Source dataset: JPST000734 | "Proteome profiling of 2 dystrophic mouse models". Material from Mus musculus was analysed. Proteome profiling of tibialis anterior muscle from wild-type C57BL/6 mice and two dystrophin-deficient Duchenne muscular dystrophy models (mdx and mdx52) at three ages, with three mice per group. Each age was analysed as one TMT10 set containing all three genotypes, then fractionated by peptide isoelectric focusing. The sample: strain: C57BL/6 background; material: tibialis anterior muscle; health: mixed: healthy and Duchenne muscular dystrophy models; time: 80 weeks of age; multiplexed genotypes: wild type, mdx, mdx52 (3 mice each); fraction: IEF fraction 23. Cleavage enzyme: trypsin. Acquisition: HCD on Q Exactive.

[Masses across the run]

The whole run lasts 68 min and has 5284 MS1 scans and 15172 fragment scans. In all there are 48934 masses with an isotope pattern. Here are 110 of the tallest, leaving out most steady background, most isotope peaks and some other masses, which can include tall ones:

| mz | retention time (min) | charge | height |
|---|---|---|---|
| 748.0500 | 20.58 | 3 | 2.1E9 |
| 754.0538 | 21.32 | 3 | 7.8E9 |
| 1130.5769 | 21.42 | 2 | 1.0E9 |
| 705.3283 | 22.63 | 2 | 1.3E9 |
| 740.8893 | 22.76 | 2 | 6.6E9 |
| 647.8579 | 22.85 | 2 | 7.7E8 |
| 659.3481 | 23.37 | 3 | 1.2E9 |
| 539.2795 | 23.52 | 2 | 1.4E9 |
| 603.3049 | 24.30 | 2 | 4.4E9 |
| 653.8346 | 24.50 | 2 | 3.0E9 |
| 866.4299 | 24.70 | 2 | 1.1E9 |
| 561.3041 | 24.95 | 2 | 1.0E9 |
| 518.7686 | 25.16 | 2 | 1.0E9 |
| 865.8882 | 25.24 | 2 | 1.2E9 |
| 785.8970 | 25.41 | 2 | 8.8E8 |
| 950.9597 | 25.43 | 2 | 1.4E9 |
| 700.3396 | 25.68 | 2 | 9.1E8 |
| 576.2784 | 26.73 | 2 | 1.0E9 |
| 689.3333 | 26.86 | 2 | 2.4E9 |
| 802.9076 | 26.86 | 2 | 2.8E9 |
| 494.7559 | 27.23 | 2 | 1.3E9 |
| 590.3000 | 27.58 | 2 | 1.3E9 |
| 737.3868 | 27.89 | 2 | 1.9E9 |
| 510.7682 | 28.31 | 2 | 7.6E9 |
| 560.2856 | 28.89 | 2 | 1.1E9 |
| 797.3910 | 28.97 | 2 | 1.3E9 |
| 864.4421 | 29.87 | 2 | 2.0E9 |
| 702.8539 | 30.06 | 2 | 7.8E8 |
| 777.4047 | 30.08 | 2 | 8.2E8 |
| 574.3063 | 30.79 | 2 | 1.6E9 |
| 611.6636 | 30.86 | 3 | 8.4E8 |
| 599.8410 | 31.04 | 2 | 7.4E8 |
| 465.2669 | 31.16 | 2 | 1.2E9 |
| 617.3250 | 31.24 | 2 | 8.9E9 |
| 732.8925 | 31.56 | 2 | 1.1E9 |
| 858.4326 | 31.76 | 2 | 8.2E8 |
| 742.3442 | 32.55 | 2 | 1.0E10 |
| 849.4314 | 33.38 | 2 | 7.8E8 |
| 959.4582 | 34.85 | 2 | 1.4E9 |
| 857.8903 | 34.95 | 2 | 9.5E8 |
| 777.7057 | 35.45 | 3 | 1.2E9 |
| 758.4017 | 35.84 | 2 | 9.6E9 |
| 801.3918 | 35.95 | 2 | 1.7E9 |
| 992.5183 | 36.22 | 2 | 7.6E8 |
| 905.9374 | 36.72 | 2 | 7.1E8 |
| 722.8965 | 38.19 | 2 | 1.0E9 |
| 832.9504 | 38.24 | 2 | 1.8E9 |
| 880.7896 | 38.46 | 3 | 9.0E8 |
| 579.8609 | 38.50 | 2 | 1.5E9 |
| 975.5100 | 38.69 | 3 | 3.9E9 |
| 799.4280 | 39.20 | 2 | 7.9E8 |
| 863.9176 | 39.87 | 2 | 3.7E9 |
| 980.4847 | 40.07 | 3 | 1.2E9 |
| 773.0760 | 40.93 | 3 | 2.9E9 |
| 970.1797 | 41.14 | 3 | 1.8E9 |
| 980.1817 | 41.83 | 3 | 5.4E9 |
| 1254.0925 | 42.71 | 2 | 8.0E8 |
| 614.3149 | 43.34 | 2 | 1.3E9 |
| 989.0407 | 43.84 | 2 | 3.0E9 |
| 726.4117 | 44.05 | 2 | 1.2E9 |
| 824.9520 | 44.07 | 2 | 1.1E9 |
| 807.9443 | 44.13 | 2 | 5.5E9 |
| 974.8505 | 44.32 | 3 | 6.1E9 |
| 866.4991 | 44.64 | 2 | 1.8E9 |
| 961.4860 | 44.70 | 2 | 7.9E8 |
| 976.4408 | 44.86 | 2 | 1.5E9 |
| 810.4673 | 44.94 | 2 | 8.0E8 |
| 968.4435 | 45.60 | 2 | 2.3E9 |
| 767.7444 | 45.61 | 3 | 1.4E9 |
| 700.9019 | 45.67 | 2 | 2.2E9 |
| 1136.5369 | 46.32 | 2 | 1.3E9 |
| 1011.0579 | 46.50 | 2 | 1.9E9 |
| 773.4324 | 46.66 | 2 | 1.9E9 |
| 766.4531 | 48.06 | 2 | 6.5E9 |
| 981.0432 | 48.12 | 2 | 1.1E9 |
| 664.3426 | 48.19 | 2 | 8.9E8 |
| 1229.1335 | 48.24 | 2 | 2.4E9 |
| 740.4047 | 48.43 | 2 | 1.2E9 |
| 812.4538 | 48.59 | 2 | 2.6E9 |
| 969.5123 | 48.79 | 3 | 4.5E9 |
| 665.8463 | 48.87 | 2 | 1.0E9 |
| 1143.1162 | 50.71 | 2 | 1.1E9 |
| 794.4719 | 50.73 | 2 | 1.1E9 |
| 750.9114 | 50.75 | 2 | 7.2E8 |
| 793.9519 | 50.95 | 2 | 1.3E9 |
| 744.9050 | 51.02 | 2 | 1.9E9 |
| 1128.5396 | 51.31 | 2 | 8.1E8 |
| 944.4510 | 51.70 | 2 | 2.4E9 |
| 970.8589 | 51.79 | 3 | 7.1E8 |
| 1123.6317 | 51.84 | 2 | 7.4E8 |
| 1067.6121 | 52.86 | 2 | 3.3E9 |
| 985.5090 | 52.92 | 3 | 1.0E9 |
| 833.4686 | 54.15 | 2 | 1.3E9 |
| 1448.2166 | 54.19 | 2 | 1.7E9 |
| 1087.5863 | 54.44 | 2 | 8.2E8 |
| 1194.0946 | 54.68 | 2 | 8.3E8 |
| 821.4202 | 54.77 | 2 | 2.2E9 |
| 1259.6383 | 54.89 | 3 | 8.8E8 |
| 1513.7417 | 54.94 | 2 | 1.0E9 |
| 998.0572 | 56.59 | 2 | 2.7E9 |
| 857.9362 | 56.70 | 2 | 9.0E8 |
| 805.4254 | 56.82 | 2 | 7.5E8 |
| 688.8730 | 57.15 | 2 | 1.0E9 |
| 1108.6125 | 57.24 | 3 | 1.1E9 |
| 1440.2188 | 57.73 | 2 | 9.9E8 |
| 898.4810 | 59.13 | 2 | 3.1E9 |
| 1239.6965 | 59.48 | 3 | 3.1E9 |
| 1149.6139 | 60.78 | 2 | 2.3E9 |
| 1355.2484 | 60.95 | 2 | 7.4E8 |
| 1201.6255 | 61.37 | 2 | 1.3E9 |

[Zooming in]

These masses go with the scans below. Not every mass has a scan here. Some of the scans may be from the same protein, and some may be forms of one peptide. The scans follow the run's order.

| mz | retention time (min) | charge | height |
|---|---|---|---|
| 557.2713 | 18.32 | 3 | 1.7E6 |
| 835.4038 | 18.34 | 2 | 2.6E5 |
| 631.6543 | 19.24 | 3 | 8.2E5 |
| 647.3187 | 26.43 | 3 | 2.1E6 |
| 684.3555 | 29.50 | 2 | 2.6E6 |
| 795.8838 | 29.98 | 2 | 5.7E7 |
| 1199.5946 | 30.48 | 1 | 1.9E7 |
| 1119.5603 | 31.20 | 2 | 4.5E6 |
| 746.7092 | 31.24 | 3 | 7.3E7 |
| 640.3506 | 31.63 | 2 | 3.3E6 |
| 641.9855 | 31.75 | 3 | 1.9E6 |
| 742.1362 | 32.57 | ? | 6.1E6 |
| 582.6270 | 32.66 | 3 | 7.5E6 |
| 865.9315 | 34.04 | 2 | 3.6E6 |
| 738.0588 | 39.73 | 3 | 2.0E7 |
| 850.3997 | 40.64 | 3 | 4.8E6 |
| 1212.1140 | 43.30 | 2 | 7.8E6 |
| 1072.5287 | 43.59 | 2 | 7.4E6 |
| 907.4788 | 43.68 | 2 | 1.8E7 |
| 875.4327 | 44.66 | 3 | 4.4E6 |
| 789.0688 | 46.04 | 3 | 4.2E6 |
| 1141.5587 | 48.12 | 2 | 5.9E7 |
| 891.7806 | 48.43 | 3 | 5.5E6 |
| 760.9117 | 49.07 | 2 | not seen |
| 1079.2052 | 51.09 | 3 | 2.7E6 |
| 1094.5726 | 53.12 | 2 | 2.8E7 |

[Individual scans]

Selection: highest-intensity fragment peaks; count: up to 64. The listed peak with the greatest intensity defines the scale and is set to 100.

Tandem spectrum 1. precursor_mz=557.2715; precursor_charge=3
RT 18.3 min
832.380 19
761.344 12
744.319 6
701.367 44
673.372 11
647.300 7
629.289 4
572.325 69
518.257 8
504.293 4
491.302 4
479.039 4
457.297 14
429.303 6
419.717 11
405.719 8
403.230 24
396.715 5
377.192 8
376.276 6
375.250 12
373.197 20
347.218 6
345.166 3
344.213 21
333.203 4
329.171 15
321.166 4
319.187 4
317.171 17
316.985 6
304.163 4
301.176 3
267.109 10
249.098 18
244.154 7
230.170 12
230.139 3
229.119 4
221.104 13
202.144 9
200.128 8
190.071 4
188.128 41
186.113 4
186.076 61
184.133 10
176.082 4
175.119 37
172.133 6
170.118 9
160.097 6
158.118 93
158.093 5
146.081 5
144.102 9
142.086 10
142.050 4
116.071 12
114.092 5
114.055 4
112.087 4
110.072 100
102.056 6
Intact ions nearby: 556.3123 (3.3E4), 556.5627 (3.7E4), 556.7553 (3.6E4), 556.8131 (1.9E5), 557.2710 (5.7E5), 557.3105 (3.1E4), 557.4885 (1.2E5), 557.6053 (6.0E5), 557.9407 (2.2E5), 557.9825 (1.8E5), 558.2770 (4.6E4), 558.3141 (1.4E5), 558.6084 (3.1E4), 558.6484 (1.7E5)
Peaks accounted for: 102.056 immonium E, 110.072 immonium H, 112.087 immonium R-NH3, 158.093 y1-NH3, 175.119 y1, 229.119 int. ID, 230.170 tag ion, 249.098 int. EH-H2O, 267.109 int. EH, 304.163 y2, 344.213 b1, 403.230 y3, 419.717 b5++, 429.303 a2, 457.297 b2, 518.257 y4, 572.325 b3, 629.289 y5-H2O, 647.300 y5, 673.372 a4, 701.367 b4, 744.319 y6-NH3, 761.344 y6, 832.380 y7
Potential peptides:
#1 (tmt)-NIDEHANEDVER - near certain, 99%
Protein: Ras-related protein Rab-10 (Rab10, P61027)

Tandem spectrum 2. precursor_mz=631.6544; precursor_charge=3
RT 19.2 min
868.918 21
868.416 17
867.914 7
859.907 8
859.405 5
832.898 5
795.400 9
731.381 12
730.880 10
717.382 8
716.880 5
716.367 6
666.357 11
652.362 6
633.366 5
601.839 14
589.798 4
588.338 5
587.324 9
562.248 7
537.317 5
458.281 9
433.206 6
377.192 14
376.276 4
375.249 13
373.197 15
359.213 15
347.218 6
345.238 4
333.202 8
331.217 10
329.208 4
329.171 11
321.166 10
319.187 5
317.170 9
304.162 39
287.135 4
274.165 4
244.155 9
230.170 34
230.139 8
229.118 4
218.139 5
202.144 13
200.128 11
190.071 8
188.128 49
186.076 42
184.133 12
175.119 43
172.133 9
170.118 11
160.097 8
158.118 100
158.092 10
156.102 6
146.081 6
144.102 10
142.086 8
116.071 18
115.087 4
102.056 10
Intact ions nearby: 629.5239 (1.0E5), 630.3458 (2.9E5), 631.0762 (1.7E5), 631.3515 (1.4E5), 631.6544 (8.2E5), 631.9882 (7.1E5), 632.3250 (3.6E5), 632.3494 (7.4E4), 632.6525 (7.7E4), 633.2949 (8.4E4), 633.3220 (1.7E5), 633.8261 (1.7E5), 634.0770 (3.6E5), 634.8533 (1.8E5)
Peaks accounted for: 102.056 immonium E, 158.092 y1-NH3, 175.119 y1, 230.170 tag ion, 287.135 y2-NH3, 304.162 y2, 331.217 a1, 359.213 b1, 433.206 y3, 458.281 b2, 537.317 b5++, 562.248 y4, 587.324 b3, 601.839 b6++, 666.357 b7++, 716.367 b4, 730.880 b8++, 731.381 b8++ M+1, 795.400 b9++
Potential peptides:
#1 (tmt)-EVEEK(tmt)EEEEER - near certain, 99%
Protein: SH3 domain-binding protein 5 (Sh3bp5, Q9Z131)

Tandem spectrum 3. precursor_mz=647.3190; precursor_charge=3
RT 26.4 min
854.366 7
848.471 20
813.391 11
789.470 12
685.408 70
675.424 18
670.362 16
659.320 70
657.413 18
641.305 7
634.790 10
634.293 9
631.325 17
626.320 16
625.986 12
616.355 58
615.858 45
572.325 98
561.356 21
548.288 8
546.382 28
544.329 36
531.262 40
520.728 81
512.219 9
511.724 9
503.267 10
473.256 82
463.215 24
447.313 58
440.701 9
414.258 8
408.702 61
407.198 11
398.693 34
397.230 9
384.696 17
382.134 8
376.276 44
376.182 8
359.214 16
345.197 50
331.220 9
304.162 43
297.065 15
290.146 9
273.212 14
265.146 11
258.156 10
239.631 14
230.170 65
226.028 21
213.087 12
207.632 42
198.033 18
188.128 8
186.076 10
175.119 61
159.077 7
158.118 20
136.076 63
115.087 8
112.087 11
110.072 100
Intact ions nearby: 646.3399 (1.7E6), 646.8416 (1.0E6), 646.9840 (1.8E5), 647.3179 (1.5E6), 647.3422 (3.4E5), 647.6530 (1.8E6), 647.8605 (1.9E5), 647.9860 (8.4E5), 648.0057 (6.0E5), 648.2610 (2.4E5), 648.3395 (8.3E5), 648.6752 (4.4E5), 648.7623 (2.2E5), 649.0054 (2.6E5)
Peaks accounted for: 112.087 immonium R-NH3, 136.076 immonium Y, 175.119 y1, 207.632 y3-CH4SO++, 230.170 tag ion, 239.631 y3++, 331.220 y2, 345.197 b1, 408.702 y7-CH4SO++, 414.258 y3-CH4SO, 440.701 y7++, 473.256 b2, 544.329 a3, 572.325 b3, 625.986 prec-CH4SO+++, 626.320 prec-CH4SO+++ M+1, 657.413 a4, 685.408 b4, 848.471 b5
Potential peptides:
#1 (tmt)-DQVIYPDSAEDM(ox)RR - near certain, 99%
Protein: ATP-binding cassette sub-family D member 1 (Abcd1, P48410)

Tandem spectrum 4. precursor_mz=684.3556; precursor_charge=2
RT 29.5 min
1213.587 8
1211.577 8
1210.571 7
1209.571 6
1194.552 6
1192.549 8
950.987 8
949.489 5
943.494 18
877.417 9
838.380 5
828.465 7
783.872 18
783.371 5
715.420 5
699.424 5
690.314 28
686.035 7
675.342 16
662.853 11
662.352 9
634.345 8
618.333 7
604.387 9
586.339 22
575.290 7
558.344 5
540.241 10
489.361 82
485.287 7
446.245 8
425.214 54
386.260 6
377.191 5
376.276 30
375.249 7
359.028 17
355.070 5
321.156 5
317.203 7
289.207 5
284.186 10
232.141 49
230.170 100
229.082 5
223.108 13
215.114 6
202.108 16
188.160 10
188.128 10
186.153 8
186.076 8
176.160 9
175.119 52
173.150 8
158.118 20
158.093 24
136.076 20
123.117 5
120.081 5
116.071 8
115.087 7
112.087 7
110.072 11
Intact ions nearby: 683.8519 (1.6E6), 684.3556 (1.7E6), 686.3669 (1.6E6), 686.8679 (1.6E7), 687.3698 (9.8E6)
Peaks accounted for: 112.087 immonium R-NH3, 136.076 immonium Y, 158.093 y1-NH3, 175.119 y1, 230.170 tag ion, 321.156 y2-NH3, 425.214 y3, 540.241 y4, 558.344 a2, 586.339 b2, 699.424 b3, 828.465 b4, 943.494 b5
Potential peptides:
#1 (tmt)-QK(succ)LEDSYR - very likely, 90%
Protein: Spectrin alpha chain, non-erythrocytic 1 (Sptan1, P16546)

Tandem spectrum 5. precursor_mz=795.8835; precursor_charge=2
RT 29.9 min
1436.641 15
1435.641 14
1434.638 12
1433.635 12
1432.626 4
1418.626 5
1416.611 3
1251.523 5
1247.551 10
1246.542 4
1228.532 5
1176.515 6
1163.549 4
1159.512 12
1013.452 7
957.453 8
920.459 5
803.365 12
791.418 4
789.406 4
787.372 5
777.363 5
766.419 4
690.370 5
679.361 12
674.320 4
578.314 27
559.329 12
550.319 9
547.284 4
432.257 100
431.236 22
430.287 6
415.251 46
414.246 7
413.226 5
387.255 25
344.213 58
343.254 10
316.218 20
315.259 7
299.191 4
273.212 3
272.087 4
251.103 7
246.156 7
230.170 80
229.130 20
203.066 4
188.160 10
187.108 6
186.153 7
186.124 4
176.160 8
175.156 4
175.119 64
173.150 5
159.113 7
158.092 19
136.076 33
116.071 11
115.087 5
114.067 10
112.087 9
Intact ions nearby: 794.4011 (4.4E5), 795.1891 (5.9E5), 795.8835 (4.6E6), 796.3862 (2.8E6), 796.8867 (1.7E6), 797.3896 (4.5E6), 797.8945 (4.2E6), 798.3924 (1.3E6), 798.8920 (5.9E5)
Peaks accounted for: 112.087 immonium R-NH3, 136.076 immonium Y, 158.092 y1-NH3, 159.113 int. SV-CO, 175.119 y1, 187.108 int. SV, 203.066 int. SD, 229.130 y2-NH3, 230.170 tag ion, 246.156 y2, 251.103 int. YS, 316.218 a1, 344.213 b1, 387.255 a2, 414.246 y4-H2O, 415.251 b2, 432.257 y4, 547.284 y5, 550.319 a3, 578.314 b3, 679.361 b4, 777.363 b5-NH3, 787.372 prec-NH3++, 957.453 b6, 1013.452 y9, 1159.512 b8, 1176.515 y10, 1228.532 b9-H2O, 1246.542 b9, 1247.551 y11
Potential peptides:
#1 (tmt)-NAYTDYSDSVAR - near certain, 99%
Protein: Transmembrane anterior posterior transformation protein 1 (Tapt1, Q4VBD2)

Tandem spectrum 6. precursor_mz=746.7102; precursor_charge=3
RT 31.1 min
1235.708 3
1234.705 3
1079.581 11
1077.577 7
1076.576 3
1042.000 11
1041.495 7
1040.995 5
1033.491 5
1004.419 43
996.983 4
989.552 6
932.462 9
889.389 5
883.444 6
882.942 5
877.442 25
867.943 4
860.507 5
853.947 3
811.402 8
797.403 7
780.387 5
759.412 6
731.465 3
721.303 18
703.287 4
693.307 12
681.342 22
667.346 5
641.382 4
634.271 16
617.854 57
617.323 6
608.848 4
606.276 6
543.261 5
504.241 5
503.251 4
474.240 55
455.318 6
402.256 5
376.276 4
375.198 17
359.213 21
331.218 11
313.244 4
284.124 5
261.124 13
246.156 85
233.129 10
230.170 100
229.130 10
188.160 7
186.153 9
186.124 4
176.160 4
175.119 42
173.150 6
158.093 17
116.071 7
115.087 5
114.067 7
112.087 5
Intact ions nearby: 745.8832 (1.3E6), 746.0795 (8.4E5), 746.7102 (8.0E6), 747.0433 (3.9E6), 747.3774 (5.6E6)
Peaks accounted for: 112.087 immonium R-NH3, 158.093 y1-NH3, 175.119 y1, 229.130 y2-NH3, 230.170 tag ion, 233.129 int. PY-CO, 246.156 y2, 261.124 int. PY, 284.124 int. PAD, 331.218 a1, 359.213 b1, 375.198 y3, 455.318 int. K(tmt)P, 474.240 b2, 503.251 int. PYIE, 504.241 y4, 606.276 a3, 608.848 y8-H2O++, 617.323 y5, 617.854 y8++, 634.271 b3, 641.382 int. PADK(tmt), 681.342 b8++, 693.307 a4, 703.287 b4-H2O, 721.303 b4, 731.465 int. K(tmt)PYI, 759.412 y11++, 780.387 y6, 811.402 b10++, 867.943 b11++, 877.442 y7, 882.942 y13++, 883.444 y13++ M+1, 889.389 b6, 932.462 b12++, 996.983 b13++, 1004.419 b7, 1234.705 y8, 1235.708 y8 M+1
Potential peptides:
#1 (tmt)-EDC(cam)SPADK(tmt)PYIEEAR - near certain, 99%
Protein: Carboxymethylenebutenolidase homolog (Cmbl, Q8R1G2)

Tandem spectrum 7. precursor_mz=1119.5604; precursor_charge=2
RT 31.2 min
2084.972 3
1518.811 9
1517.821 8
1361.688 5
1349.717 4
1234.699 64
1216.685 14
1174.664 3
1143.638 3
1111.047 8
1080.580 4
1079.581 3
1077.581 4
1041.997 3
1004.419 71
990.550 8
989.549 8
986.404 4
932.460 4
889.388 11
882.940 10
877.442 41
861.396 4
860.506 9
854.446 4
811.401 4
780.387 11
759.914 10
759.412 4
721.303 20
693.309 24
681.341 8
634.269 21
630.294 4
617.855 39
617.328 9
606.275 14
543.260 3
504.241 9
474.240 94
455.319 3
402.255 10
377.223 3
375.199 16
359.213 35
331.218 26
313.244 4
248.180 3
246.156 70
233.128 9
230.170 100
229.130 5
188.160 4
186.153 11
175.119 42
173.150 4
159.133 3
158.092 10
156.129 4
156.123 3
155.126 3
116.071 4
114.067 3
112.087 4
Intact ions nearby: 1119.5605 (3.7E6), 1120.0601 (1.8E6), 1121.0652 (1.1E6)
The same neutral mass as scan 6, in a different charge state and at about the same time. Shared peaks include scan 6's y4, y5, y6, y7, y8, y8++, y11++ and y13++.
Peaks accounted for: 112.087 immonium R-NH3, 158.092 y1-NH3, 175.119 y1, 229.130 y2-NH3, 230.170 tag ion, 246.156 y2, 331.218 a1, 359.213 b1, 375.199 y3, 455.319 int. K(tmt)P, 474.240 b2, 504.241 y4, 606.275 a3, 617.328 y5, 617.855 y8++, 634.269 b3, 681.341 b8++, 693.309 a4, 721.303 b4, 759.412 y11++, 780.387 y6, 811.401 b10++, 861.396 a6, 877.442 y7, 882.940 y13++, 889.388 b6, 932.460 b12++, 986.404 b7-H2O, 1004.419 b7, 1111.047 prec-NH3++, 1216.685 y8-H2O, 1234.699 y8, 1349.717 y9, 1361.688 b8, 1517.821 y11
Potential peptides:
#1 (tmt)-EDC(cam)SPADK(tmt)PYIEEAR - near certain, 99%
Protein: Carboxymethylenebutenolidase homolog (Cmbl, Q8R1G2)

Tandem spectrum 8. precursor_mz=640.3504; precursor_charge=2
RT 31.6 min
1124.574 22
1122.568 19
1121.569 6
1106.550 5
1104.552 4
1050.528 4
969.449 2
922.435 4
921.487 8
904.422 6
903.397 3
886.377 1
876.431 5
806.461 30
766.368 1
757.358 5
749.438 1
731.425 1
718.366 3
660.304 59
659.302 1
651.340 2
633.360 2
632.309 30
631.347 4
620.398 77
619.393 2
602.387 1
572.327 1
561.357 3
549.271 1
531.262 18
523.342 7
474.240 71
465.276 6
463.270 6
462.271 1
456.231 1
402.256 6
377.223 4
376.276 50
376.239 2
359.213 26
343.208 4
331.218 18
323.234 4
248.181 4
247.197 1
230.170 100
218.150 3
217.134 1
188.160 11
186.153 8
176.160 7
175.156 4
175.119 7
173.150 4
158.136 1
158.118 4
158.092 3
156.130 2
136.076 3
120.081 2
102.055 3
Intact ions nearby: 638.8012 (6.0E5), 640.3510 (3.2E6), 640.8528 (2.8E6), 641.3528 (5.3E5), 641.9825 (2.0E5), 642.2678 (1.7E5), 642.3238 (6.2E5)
Peaks accounted for: 102.055 immonium E, 120.081 immonium F, 230.170 tag ion, 331.218 a1, 359.213 b1, 376.276 y1, 456.231 b2-H2O, 474.240 b2, 523.342 y2, 531.262 b3, 602.387 y3-H2O, 620.398 y3, 631.347 prec-H2O++, 632.309 a4, 660.304 b4, 731.425 y4-H2O, 749.438 y4, 757.358 b5, 806.461 y5, 876.431 a6, 904.422 b6, 921.487 y6
Potential peptides:
#1 (tmt)-EDGEPFK(tmt) - near certain, 99%
Protein: Nebulin-related-anchoring protein (Nrap, Q80XB4)

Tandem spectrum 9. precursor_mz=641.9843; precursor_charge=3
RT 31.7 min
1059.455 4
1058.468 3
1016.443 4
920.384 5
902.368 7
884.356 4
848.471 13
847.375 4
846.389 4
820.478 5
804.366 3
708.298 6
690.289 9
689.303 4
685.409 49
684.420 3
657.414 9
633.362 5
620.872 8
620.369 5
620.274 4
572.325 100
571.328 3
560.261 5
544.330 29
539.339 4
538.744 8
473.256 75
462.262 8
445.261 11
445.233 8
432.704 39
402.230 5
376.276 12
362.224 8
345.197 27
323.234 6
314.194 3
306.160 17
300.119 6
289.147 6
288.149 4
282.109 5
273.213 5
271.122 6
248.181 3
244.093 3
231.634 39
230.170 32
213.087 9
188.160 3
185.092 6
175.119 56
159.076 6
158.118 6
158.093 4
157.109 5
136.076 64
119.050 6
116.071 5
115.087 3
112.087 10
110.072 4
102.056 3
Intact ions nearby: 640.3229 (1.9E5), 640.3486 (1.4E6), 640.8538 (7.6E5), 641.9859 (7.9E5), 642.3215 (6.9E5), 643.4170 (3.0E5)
Against scan 3, the neutral mass is about 16.00 Da lighter. Shared peaks include that scan's b1, b2, b3, b4, b5 and y1. Shifted by that mass, divided by the ion's charge: that scan's y3++ to 231.634, y7++ to 432.704.
Peaks accounted for: 102.056 immonium E, 112.087 immonium R-NH3, 136.076 immonium Y, 157.109 y1-H2O, 158.093 y1-NH3, 159.076 int. SA, 175.119 y1, 185.092 int. PD-CO, 213.087 int. PD, 230.170 tag ion, 231.634 y3++, 282.109 int. PDS-H2O, 288.149 int. MR, 289.147 y4++, 300.119 int. PDS, 314.194 y2-NH3, 345.197 b1, 432.704 y7++, 445.233 y3-NH3, 445.261 a2, 462.262 y3, 473.256 b2, 538.744 y9++, 544.330 a3, 560.261 y4-NH3, 572.325 b3, 620.274 y10++, 657.414 a4, 685.409 b4, 689.303 y5-NH3, 820.478 a5, 846.389 y7-H2O, 847.375 y7-NH3, 848.471 b5, 1058.468 y9-H2O, 1059.455 y9-NH3
Potential peptides:
#1 (tmt)-DQVIYPDSAEDMRR - near certain, 99%
Protein: ATP-binding cassette sub-family D member 1 (Abcd1, P48410)

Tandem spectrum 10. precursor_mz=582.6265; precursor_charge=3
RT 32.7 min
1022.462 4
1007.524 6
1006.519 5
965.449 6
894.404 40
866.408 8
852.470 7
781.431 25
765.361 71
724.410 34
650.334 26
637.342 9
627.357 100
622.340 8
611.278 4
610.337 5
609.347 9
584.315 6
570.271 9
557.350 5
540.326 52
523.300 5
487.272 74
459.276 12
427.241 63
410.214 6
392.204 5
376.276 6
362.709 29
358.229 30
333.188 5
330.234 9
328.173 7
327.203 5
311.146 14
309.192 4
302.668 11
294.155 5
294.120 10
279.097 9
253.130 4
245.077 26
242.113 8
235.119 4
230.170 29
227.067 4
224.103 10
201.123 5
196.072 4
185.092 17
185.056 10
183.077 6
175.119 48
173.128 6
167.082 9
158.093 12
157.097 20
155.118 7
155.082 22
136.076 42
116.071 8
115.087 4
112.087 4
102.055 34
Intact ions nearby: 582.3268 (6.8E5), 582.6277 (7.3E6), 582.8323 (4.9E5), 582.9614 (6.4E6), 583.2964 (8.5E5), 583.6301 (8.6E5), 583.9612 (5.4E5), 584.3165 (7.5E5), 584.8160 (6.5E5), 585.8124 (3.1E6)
Peaks accounted for: 102.055 immonium E, 112.087 immonium R-NH3, 136.076 immonium Y, 155.082 int. GP, 157.097 int. PS-CO, 158.093 y1-NH3, 167.082 int. PS-H2O, 173.128 int. SI-CO, 175.119 y1, 185.092 int. PS, 201.123 int. SI, 224.103 int. GPS-H2O, 227.067 int. DE-H2O, 230.170 tag ion, 242.113 int. GPS, 245.077 int. DE, 253.130 int. VH(ox), 279.097 int. YD, 311.146 y2-NH3, 328.173 y2, 330.234 a1, 358.229 b1, 362.709 y6++, 410.214 y3-NH3, 427.241 y3, 459.276 a2, 487.272 b2, 523.300 y4-NH3, 540.326 y4, 609.347 y5-H2O, 622.340 a3, 627.357 y5, 650.334 b3, 724.410 y6, 765.361 b4, 781.431 y7, 852.470 y8, 866.408 a5, 894.404 b5, 965.449 b6, 1022.462 b7
Potential peptides:
#1 (tmt)-QEYDEAGPSIVH(ox)R - very likely, 90%
Protein: Actin, alpha skeletal muscle (Acta1, P68134) (or a close relative)

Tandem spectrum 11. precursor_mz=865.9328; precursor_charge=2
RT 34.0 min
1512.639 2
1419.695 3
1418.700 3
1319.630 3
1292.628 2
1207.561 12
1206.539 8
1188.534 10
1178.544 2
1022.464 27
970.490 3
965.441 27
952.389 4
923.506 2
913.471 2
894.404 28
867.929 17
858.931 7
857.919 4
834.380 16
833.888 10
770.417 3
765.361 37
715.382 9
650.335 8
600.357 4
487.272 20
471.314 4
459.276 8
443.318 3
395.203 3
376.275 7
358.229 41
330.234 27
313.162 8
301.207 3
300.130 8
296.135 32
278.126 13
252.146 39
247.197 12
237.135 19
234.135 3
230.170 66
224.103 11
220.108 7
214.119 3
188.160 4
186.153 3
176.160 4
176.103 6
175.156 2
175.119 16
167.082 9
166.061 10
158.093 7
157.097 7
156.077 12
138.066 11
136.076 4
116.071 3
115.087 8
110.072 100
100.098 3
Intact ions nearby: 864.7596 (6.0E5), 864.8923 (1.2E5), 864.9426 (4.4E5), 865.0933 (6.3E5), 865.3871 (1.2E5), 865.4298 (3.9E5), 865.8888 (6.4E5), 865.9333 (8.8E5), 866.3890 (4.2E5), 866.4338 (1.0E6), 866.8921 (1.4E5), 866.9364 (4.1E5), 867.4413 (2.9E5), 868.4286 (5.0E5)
Relative to scan 10, the neutral mass is about 15.01 Da lighter. Shared peaks include that scan's b1, b2, b3, b4, b5, b6 and b7. Shifted by that mass: that scan's y2 to 313.162.
Peaks accounted for: 110.072 immonium H, 136.076 immonium Y, 158.093 y1-H2O, 176.103 y1, 230.170 tag ion, 237.135 int. VH, 296.135 y2-NH3, 313.162 y2, 330.234 a1, 358.229 b1, 395.203 y3-NH3, 459.276 a2, 487.272 b2, 650.335 b3, 765.361 b4, 894.404 b5, 965.441 b6, 1022.464 b7, 1188.534 b9-H2O, 1206.539 b9, 1319.630 b10, 1418.700 b11, 1419.695 b11 M+1
Potential peptides:
#1 (tmt)-QEYDEAGPSIVHR(cit) - likely, 65%
#2 none of these - long shot, 35%
Protein: Actin, alpha skeletal muscle (Acta1, P68134) (or a close relative), if the peptide is right

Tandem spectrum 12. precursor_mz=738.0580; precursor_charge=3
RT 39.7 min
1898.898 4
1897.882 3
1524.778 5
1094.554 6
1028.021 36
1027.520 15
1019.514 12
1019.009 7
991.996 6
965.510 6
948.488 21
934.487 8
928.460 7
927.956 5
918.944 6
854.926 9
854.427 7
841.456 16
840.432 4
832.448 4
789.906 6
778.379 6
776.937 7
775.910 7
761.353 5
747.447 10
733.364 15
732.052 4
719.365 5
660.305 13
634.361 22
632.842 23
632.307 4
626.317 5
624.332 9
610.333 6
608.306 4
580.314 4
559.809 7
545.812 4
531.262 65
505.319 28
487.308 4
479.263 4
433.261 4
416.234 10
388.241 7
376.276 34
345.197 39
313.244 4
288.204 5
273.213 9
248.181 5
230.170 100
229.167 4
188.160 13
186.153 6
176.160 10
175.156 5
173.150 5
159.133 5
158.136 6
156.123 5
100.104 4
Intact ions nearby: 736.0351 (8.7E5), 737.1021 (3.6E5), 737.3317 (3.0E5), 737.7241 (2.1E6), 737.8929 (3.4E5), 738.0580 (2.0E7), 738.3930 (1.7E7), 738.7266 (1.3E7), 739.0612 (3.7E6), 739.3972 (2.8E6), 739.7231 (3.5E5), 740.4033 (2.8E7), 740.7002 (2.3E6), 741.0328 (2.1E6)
Peaks accounted for: 230.170 tag ion, 345.197 b1, 376.276 y1, 388.241 a2, 416.234 b2, 487.308 y2-H2O, 505.319 y2, 531.262 b3, 559.809 b6++, 624.332 b7++, 632.307 a4, 634.361 y3, 660.305 b4, 732.052 prec-H2O+++, 733.364 b8++, 747.447 y4, 761.353 b5, 776.937 y8++, 789.906 b9++, 832.448 y9-H2O++, 841.456 y9++, 854.427 b10++, 854.926 b10++ M+1, 918.944 b11++, 934.487 y11++, 948.488 y5-NH3, 965.510 y5, 1094.554 y6
Potential peptides:
#1 (tmt)-DADETK(tmt)EW(diox)IEEK(tmt) - very likely, 90%
Protein: Spectrin alpha chain, non-erythrocytic 1 (Sptan1, P16546)

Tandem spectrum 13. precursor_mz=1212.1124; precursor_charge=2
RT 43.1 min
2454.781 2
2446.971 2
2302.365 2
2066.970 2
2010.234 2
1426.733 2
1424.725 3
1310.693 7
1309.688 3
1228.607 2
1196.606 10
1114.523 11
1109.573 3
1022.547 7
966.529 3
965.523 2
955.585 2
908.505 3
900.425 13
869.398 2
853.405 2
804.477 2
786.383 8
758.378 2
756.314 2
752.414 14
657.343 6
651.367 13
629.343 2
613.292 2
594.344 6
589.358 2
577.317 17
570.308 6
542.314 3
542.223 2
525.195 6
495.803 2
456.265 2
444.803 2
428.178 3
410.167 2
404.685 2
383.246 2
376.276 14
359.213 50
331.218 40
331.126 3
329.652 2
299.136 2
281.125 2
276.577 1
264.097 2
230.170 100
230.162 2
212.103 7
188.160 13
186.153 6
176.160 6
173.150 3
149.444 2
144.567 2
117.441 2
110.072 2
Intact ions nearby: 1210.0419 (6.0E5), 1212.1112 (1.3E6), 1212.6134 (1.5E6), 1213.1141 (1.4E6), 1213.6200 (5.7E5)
Peaks accounted for: 212.103 int. PN, 230.170 tag ion, 281.125 int. PNS-H2O, 299.136 int. PNS, 331.126 int. NSE, 331.218 a1, 359.213 b1, 376.276 y1, 428.178 int. PNSE, 456.265 b2, 542.223 int. PNSEN, 542.314 a3, 570.308 b3, 577.317 y2-NH3, 594.344 y2, 629.343 a4, 651.367 y3, 657.343 b4, 752.414 y4, 786.383 b5, 900.425 b6, 908.505 y6, 965.523 y7, 1022.547 y8, 1109.573 y9, 1114.523 b8, 1196.606 y10, 1309.688 y11, 1424.725 y12
Potential peptides:
#1 (tmt)-EPNSENVDISSGGGVTGW(diox)K(tmt) - very likely, 90%
Protein: Ras-related protein Rab-10 (Rab10, P61027)

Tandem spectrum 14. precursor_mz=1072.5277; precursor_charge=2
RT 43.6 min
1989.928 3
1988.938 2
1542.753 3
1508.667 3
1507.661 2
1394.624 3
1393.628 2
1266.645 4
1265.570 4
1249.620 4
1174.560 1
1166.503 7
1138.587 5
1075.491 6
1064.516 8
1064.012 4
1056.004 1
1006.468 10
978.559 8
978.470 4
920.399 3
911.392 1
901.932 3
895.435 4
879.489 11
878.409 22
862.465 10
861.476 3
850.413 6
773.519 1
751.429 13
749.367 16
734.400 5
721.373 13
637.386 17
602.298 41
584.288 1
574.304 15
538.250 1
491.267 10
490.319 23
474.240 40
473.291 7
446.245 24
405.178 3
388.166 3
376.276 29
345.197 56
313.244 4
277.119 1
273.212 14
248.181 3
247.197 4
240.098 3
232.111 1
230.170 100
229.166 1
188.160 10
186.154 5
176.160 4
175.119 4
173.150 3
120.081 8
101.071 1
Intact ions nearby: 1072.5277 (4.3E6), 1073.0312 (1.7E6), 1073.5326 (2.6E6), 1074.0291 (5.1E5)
Peaks accounted for: 101.071 immonium Q, 120.081 immonium F, 230.170 tag ion, 277.119 int. FE, 345.197 b1, 376.276 y1, 388.166 int. QC(cam)V, 405.178 int. EQF, 446.245 a2, 473.291 y2-NH3, 474.240 b2, 490.319 y2, 574.304 a3, 584.288 b3-H2O, 602.298 b3, 637.386 y3, 721.373 a4, 734.400 y4-NH3, 749.367 b4, 751.429 y4, 850.413 a5, 862.465 y5-NH3, 878.409 b5, 879.489 y5, 978.470 a6, 978.559 y6, 1006.468 b6, 1064.012 prec-NH3++, 1064.516 prec-NH3++ M+1, 1138.587 y7, 1166.503 b7, 1249.620 y8-NH3, 1265.570 b8, 1266.645 y8, 1393.628 b9, 1394.624 b9 M+1, 1507.661 b10, 1508.667 b10 M+1, 1542.753 y10
Potential peptides:
#1 (tmt)-DEQFEQC(cam)VQNFNK(tmt) - near certain, 99%
Protein: Myc box-dependent-interacting protein 1 (Bin1, O08539)

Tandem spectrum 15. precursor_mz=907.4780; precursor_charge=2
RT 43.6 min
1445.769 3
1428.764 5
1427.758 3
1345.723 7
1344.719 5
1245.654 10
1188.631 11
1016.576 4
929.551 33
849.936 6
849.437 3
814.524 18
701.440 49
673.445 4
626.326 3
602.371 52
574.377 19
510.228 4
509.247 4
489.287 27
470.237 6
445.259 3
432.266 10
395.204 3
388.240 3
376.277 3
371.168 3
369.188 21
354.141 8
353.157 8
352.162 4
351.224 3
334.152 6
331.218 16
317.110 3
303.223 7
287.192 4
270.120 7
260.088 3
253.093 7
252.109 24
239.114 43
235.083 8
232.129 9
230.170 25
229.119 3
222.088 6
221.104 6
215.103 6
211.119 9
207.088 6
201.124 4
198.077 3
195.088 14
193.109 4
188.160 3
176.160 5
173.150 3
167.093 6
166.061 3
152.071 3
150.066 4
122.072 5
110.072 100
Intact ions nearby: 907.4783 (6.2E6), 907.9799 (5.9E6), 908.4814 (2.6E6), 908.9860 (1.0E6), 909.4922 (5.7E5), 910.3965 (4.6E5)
Peaks accounted for: 110.072 immonium H, 201.124 int. VT, 211.119 int. TH-CO, 215.103 y2-NH3, 221.104 int. TH-H2O, 229.119 int. LD, 230.170 tag ion, 232.129 y2, 239.114 int. TH, 252.109 int. HN, 260.088 int. DSG, 303.223 a1, 317.110 int. SGDG, 331.218 b1, 352.162 y3-NH3, 353.157 int. THN, 369.188 y3, 395.204 int. GVTH, 432.266 b2, 470.237 y4, 489.287 b3, 574.377 a4, 602.371 b4, 626.326 y6, 673.445 a5, 701.440 b5, 814.524 b6, 929.551 b7, 1016.576 b8, 1188.631 b10, 1245.654 b11, 1344.719 b12, 1345.723 b12 M+1, 1427.758 b13-H2O, 1428.764 b13-H2O M+1, 1445.769 b13
Potential peptides:
#1 (tmt)-TTGIVLDSGDGVTHNV - near certain, 99%
Protein: Actin, alpha skeletal muscle (Acta1, P68134) (or a close relative)

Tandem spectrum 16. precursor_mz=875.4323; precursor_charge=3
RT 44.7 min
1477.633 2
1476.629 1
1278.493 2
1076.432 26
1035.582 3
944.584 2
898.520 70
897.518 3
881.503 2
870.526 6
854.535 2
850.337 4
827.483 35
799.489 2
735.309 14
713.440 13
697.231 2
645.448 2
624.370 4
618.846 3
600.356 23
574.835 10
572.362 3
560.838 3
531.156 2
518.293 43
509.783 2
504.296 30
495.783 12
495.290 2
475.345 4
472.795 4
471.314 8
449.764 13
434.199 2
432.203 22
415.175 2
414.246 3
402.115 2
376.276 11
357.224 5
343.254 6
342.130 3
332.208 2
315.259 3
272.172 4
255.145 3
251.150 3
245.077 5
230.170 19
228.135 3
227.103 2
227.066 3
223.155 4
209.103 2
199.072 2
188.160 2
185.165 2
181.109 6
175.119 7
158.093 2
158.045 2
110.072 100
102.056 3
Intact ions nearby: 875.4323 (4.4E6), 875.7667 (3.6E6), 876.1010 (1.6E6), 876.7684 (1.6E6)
Peaks accounted for: 102.056 immonium E, 110.072 immonium H, 158.093 y1-NH3, 175.119 y1, 181.109 int. AH-CO, 209.103 int. AH, 223.155 int. HI-CO, 227.066 int. ED-H2O, 227.103 int. PE, 228.135 int. LN, 230.170 tag ion, 245.077 int. ED, 251.150 int. HI, 255.145 y2-NH3, 272.172 y2, 315.259 a1, 342.130 int. DPE, 343.254 b1, 415.175 y3-NH3, 432.203 y3, 471.314 b2, 509.783 b7-NH3++, 518.293 b7++, 572.362 a3, 574.835 b8++, 600.356 b3, 624.370 b9++, 713.440 b4, 735.309 y6, 799.489 a5, 827.483 b5, 850.337 y7, 870.526 a6, 898.520 b6, 1035.582 b7, 1076.432 y9, 1278.493 y11, 1476.629 y13, 1477.633 y13 M+1
Potential peptides:
#1 (tmt)-LQELNAHIVVSDPEDSTDC(cam)PR - near certain, 99%
Protein: Serine/threonine-protein kinase N2 (Pkn2, Q8BWW9)

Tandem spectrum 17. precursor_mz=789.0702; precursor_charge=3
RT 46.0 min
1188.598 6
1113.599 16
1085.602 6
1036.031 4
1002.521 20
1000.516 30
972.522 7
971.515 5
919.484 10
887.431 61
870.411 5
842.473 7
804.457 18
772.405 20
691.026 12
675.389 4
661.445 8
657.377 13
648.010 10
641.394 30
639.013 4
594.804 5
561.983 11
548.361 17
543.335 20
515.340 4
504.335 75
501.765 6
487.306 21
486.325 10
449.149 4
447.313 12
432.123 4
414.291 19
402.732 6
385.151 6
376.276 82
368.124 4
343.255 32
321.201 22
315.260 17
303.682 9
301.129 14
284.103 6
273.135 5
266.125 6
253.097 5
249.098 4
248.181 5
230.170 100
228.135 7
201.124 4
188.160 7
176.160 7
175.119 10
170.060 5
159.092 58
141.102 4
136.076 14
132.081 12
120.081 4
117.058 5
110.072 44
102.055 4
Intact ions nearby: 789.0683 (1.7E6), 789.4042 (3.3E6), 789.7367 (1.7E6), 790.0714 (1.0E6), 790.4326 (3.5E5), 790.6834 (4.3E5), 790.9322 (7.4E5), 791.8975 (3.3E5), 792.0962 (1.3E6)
Peaks accounted for: 102.055 immonium E, 110.072 immonium H, 136.076 immonium Y, 159.092 immonium W, 230.170 tag ion, 266.125 int. HQ, 273.135 int. YH-CO, 301.129 int. YH, 315.260 a1, 321.201 y3++, 343.255 b1, 376.276 y1, 402.732 y4++, 414.291 b2, 449.149 int. WM(ox)D, 486.325 y2-H2O, 487.306 y2-NH3, 504.335 y2, 515.340 a3, 543.335 b3, 641.394 y3, 657.377 b4, 772.405 b5, 804.457 y4, 870.411 b6-NH3, 887.431 b6, 919.484 y5, 972.522 a7, 1000.516 b7, 1002.521 y6-CH4SO, 1085.602 a8, 1113.599 b8, 1188.598 y7-CH4SO
Potential peptides:
#1 (tmt)-IAENN(deam)DLLWM(ox)DYHQK(tmt) - likely, 80%
#2 (tmt)-IAENN(deam)DLLW(ox)MDYHQK(tmt) - long shot, 15%
Localization is not certain.
Protein: Myc box-dependent-interacting protein 1 (Bin1, O08539)

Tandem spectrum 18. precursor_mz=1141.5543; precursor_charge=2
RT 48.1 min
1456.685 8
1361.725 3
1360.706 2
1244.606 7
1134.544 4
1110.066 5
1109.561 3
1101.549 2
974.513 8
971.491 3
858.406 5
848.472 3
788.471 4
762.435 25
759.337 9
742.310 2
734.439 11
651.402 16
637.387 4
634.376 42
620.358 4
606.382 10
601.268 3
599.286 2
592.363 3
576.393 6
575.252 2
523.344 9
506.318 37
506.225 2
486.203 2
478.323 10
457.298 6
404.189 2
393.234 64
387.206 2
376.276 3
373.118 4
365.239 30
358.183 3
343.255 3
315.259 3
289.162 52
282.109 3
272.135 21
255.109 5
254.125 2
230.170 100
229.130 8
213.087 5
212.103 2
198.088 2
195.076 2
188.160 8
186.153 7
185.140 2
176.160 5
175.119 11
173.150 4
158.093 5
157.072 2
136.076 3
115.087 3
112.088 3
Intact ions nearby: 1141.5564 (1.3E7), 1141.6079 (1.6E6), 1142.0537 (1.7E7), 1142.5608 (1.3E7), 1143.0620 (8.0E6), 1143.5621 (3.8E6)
Peaks accounted for: 112.088 immonium R-NH3, 136.076 immonium Y, 158.093 y1-NH3, 175.119 y1, 213.087 int. PD, 230.170 tag ion, 272.135 y2-NH3, 289.162 y2, 365.239 a1, 373.118 int. PDC(cam), 387.206 int. C(cam)LL, 393.234 b1, 404.189 y3, 478.323 a2, 486.203 int. PDC(cam)L, 506.318 b2, 599.286 int. PDC(cam)LL, 601.268 y5-CH4SO, 606.382 a3, 634.376 b3, 734.439 a4, 759.337 y7-CH4SO, 762.435 b4, 858.406 y8-CH4SO, 971.491 y9-CH4SO, 974.513 b6, 1109.561 prec-CH4SO++, 1110.066 prec-CH4SO++ M+1, 1134.544 b7, 1244.606 y11-CH4SO, 1360.706 b9, 1456.685 y13-CH4SO
Potential peptides:
#1 (tmt)-YLQQPDC(cam)LLVGTNM(ox)DNR - very likely, 90%
Protein: Glycerol-3-phosphate phosphatase (Pgp, Q8CHP8)

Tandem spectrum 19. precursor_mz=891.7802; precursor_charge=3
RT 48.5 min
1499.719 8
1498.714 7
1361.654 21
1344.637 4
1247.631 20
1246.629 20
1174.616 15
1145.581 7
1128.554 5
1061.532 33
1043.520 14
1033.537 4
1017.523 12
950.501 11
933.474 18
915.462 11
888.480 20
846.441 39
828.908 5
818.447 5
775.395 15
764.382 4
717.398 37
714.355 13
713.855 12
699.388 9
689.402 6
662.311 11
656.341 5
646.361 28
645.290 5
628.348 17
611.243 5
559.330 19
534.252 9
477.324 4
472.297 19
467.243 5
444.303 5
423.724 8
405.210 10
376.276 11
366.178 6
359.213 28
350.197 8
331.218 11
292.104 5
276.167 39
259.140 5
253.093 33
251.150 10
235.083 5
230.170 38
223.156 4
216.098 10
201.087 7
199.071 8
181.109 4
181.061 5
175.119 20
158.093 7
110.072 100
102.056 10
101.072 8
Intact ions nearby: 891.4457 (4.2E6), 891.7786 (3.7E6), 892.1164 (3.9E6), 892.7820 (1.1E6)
Peaks accounted for: 101.072 immonium Q, 102.056 immonium E, 110.072 immonium H, 158.093 y1-NH3, 175.119 y1, 201.087 int. AE, 216.098 int. SQ, 223.156 int. LH-CO, 230.170 tag ion, 251.150 int. LH, 253.093 int. HD, 259.140 y2-NH3, 276.167 y2, 331.218 a1, 359.213 b1, 366.178 int. LHD, 405.210 y3, 444.303 a2, 472.297 b2, 534.252 y4, 559.330 b3, 628.348 b4-H2O, 645.290 y5-NH3, 646.361 b4, 656.341 b10++, 662.311 y5, 689.402 a5, 699.388 b5-H2O, 713.855 b11++, 714.355 b11++ M+1, 717.398 b5, 764.382 b12++, 775.395 y6, 818.447 a6, 846.441 b6, 888.480 y7, 915.462 b7-H2O, 933.474 b7, 1017.523 y8, 1033.537 a8, 1043.520 b8-H2O, 1061.532 b8, 1128.554 y9-NH3, 1145.581 y9, 1174.616 b9, 1246.629 y10, 1247.631 y10 M+1, 1344.637 y11-NH3, 1361.654 y11, 1498.714 y12, 1499.719 y12 M+1
Potential peptides:
#1 (tmt)-ELSSAESQLHDTQELLQEETR isolated at M+1 - near certain, 99%
Protein: Myosin-14 (Myh14, Q6URW6)

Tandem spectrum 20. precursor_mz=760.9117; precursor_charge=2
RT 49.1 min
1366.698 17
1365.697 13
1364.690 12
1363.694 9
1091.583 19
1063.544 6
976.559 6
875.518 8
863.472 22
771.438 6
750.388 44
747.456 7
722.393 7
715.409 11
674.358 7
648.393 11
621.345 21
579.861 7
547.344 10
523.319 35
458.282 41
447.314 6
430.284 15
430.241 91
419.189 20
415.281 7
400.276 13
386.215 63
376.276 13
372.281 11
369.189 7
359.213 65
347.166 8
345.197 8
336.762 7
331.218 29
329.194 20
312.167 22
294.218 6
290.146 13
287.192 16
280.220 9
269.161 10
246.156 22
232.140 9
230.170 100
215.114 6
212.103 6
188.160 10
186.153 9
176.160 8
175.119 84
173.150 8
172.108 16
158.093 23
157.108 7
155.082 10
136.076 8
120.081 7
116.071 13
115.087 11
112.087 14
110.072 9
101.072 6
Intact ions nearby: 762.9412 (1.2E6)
Peaks accounted for: 112.087 immonium R-NH3, 136.076 immonium Y, 155.082 int. PG, 157.108 y1-H2O, 158.093 y1-NH3, 175.119 y1, 215.114 y2-NH3, 230.170 tag ion, 232.140 y2, 312.167 y3-NH3, 329.194 y3, 331.218 a1, 359.213 b1, 430.241 y4, 430.284 a2, 458.282 b2, 621.345 b3, 722.393 a4, 750.388 b4, 771.438 y7, 863.472 b5, 976.559 b6, 1063.544 y9, 1091.583 b7
Potential peptides:
#1 (tmt)-EVYELLDTPGR - near certain, 99%
Protein: Bifunctional phosphoribosylaminoimidazole carboxylase/phosphoribosylaminoimidazole succinocarboxamide synthetase (Paics, Q9DCL9)

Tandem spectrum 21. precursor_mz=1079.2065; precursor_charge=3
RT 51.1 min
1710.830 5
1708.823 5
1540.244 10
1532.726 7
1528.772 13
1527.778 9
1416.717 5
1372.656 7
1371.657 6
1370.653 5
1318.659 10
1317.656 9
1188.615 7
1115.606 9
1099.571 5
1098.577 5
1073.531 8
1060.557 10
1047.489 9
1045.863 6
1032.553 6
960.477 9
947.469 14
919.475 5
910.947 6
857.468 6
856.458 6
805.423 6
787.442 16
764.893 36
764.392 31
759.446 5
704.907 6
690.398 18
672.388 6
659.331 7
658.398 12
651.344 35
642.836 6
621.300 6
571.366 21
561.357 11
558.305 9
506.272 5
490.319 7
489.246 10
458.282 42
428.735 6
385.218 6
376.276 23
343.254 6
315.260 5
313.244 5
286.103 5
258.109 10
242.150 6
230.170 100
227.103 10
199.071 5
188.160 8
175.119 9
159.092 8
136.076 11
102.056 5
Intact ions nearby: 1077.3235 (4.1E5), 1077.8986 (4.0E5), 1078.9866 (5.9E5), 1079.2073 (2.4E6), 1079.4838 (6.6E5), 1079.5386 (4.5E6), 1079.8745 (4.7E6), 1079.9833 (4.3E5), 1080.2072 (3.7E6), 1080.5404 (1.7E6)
Peaks accounted for: 102.056 immonium E, 136.076 immonium Y, 159.092 immonium W, 227.103 int. EP, 230.170 tag ion, 242.150 int. LQ, 258.109 int. QE, 376.276 y1, 385.218 b4-H2O++, 458.282 b1, 490.319 y2, 558.305 y8++, 561.357 y3, 571.366 b2, 642.836 y9-NH3++, 651.344 y9++, 658.398 b3, 659.331 b8++, 672.388 y4-H2O, 690.398 y4, 759.446 a4, 764.392 y11++, 764.893 y11++ M+1, 787.442 b4, 805.423 y5, 919.475 a5, 947.469 b5, 1060.557 b6, 1073.531 prec-NH3+++, 1098.577 y8-NH3, 1099.571 y8-NH3 M+1, 1115.606 y8, 1188.615 b7, 1317.656 b8, 1318.659 b8 M+1, 1416.717 b9, 1527.778 y11, 1528.772 y11 M+1, 1708.823 b11
Potential peptides:
#1 (tmt)-K(succ)LSEC(cam)LQEVYEPEWPGRDEANK(tmt) - very likely, 90%
Protein: Myc box-dependent-interacting protein 1 (Bin1, O08539)

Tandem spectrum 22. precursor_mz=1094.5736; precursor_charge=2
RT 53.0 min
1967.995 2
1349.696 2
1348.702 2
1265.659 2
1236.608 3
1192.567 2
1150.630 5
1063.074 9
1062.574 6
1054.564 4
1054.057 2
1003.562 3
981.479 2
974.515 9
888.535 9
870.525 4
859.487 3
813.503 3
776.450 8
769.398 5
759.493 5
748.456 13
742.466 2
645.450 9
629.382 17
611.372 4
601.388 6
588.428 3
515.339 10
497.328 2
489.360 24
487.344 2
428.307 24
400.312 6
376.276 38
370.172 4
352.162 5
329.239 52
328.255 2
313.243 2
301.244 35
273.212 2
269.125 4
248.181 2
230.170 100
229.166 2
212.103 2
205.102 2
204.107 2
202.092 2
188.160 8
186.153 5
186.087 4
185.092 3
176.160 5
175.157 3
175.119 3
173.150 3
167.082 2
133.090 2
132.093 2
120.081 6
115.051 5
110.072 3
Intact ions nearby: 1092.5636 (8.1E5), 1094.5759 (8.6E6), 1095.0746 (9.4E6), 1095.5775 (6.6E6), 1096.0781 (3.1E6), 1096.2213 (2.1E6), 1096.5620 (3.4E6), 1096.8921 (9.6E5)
Peaks accounted for: 120.081 immonium F, 230.170 tag ion, 301.244 a1, 329.239 b1, 376.276 y1, 400.312 a2, 428.307 b2, 487.344 a3, 489.360 y2, 497.328 b3-H2O, 515.339 b3, 588.428 y3, 601.388 a4, 611.372 b4-H2O, 629.382 b4, 645.450 y4, 742.466 y5-NH3, 748.456 a5, 759.493 y5, 776.450 b5, 859.487 b6-CH4SO, 870.525 y6-H2O, 888.535 y6, 974.515 b7-CH4SO, 1003.562 y7, 1062.574 prec-CH4SO++, 1063.074 prec-CH4SO++ M+1, 1150.630 y8, 1236.608 b9-CH4SO, 1265.659 y9, 1348.702 y10-CH4SO, 1349.696 y10-CH4SO M+1
Potential peptides:
#1 (tmt)-VVSNFM(ox)DFDENGVLK(tmt) - near certain, 99%
Protein: Cytosolic 5'-nucleotidase 3A (Nt5c3a, Q9D020)

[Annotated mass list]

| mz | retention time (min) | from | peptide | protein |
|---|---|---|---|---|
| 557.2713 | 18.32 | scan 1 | (tmt)-NIDEHANEDVER | Rab10 |
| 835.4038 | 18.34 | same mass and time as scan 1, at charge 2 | (tmt)-NIDEHANEDVER | Rab10 |
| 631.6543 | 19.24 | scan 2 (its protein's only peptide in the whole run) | (tmt)-EVEEK(tmt)EEEEER | Sh3bp5 (rests on one peptide) |
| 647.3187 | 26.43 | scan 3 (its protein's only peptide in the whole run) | (tmt)-DQVIYPDSAEDM(ox)RR | Abcd1 (rests on one peptide) |
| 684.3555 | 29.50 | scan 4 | (tmt)-QK(succ)LEDSYR | Sptan1 |
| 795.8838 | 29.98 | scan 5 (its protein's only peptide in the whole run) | (tmt)-NAYTDYSDSVAR | Tapt1 (rests on one peptide) |
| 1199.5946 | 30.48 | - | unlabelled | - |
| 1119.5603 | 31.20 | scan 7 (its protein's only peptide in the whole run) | (tmt)-EDC(cam)SPADK(tmt)PYIEEAR | Cmbl (rests on one peptide) |
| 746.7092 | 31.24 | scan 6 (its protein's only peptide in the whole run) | (tmt)-EDC(cam)SPADK(tmt)PYIEEAR | Cmbl (rests on one peptide) |
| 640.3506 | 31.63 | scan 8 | (tmt)-EDGEPFK(tmt) | Nrap |
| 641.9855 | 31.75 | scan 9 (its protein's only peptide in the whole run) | (tmt)-DQVIYPDSAEDMRR | Abcd1 (rests on one peptide) |
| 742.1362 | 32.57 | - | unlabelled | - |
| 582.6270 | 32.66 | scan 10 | (tmt)-QEYDEAGPSIVH(ox)R | Acta1 (or a close relative) |
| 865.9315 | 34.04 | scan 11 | (tmt)-QEYDEAGPSIVHR(cit) (uncertain) | Acta1 (or a close relative), if the peptide is right |
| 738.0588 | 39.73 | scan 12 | (tmt)-DADETK(tmt)EW(diox)IEEK(tmt) | Sptan1 |
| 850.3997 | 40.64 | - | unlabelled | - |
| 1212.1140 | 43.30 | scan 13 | (tmt)-EPNSENVDISSGGGVTGW(diox)K(tmt) | Rab10 |
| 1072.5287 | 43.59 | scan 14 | (tmt)-DEQFEQC(cam)VQNFNK(tmt) | Bin1 |
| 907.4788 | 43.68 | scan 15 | (tmt)-TTGIVLDSGDGVTHNV | Acta1 (or a close relative) |
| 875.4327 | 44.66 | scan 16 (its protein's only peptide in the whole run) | (tmt)-LQELNAHIVVSDPEDSTDC(cam)PR | Pkn2 (rests on one peptide) |
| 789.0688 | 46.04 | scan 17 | (tmt)-IAENN(deam)DLLWM(ox)DYHQK(tmt) (site uncertain) | Bin1 |
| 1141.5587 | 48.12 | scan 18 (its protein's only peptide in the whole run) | (tmt)-YLQQPDC(cam)LLVGTNM(ox)DNR | Pgp (rests on one peptide) |
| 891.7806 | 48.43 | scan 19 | (tmt)-ELSSAESQLHDTQELLQEETR isolated at M+1 | Myh14 |
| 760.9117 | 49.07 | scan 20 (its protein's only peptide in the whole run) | (tmt)-EVYELLDTPGR | Paics (rests on one peptide) |
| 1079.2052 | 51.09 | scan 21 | (tmt)-K(succ)LSEC(cam)LQEVYEPEWPGRDEANK(tmt) | Bin1 |
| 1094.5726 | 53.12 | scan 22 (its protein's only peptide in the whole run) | (tmt)-VVSNFM(ox)DFDENGVLK(tmt) | Nt5c3a (rests on one peptide) |

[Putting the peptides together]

- Scans 1 and 13: 2 peptides of Ras-related protein Rab-10 (Rab10, P61027). These scans cover residues 106-117 and 178-196 of its 200 residues.
- Scans 4 and 12: 2 peptides of Spectrin alpha chain, non-erythrocytic 1 (Sptan1, P16546). These scans cover residues 38-45 and 1241-1252 of its 2472 residues.
- Scans 10 and 15: 2 peptides of Actin, alpha skeletal muscle (Acta1, P68134). These scans cover residues 150-165 and 362-374 of its 377 residues. Each could also come from a close relative. Scan 11 may belong here too.
- Scans 14, 17 and 21: 3 peptides of Myc box-dependent-interacting protein 1 (Bin1, O08539). These scans cover residues 41-53 and 81-117 of its 588 residues.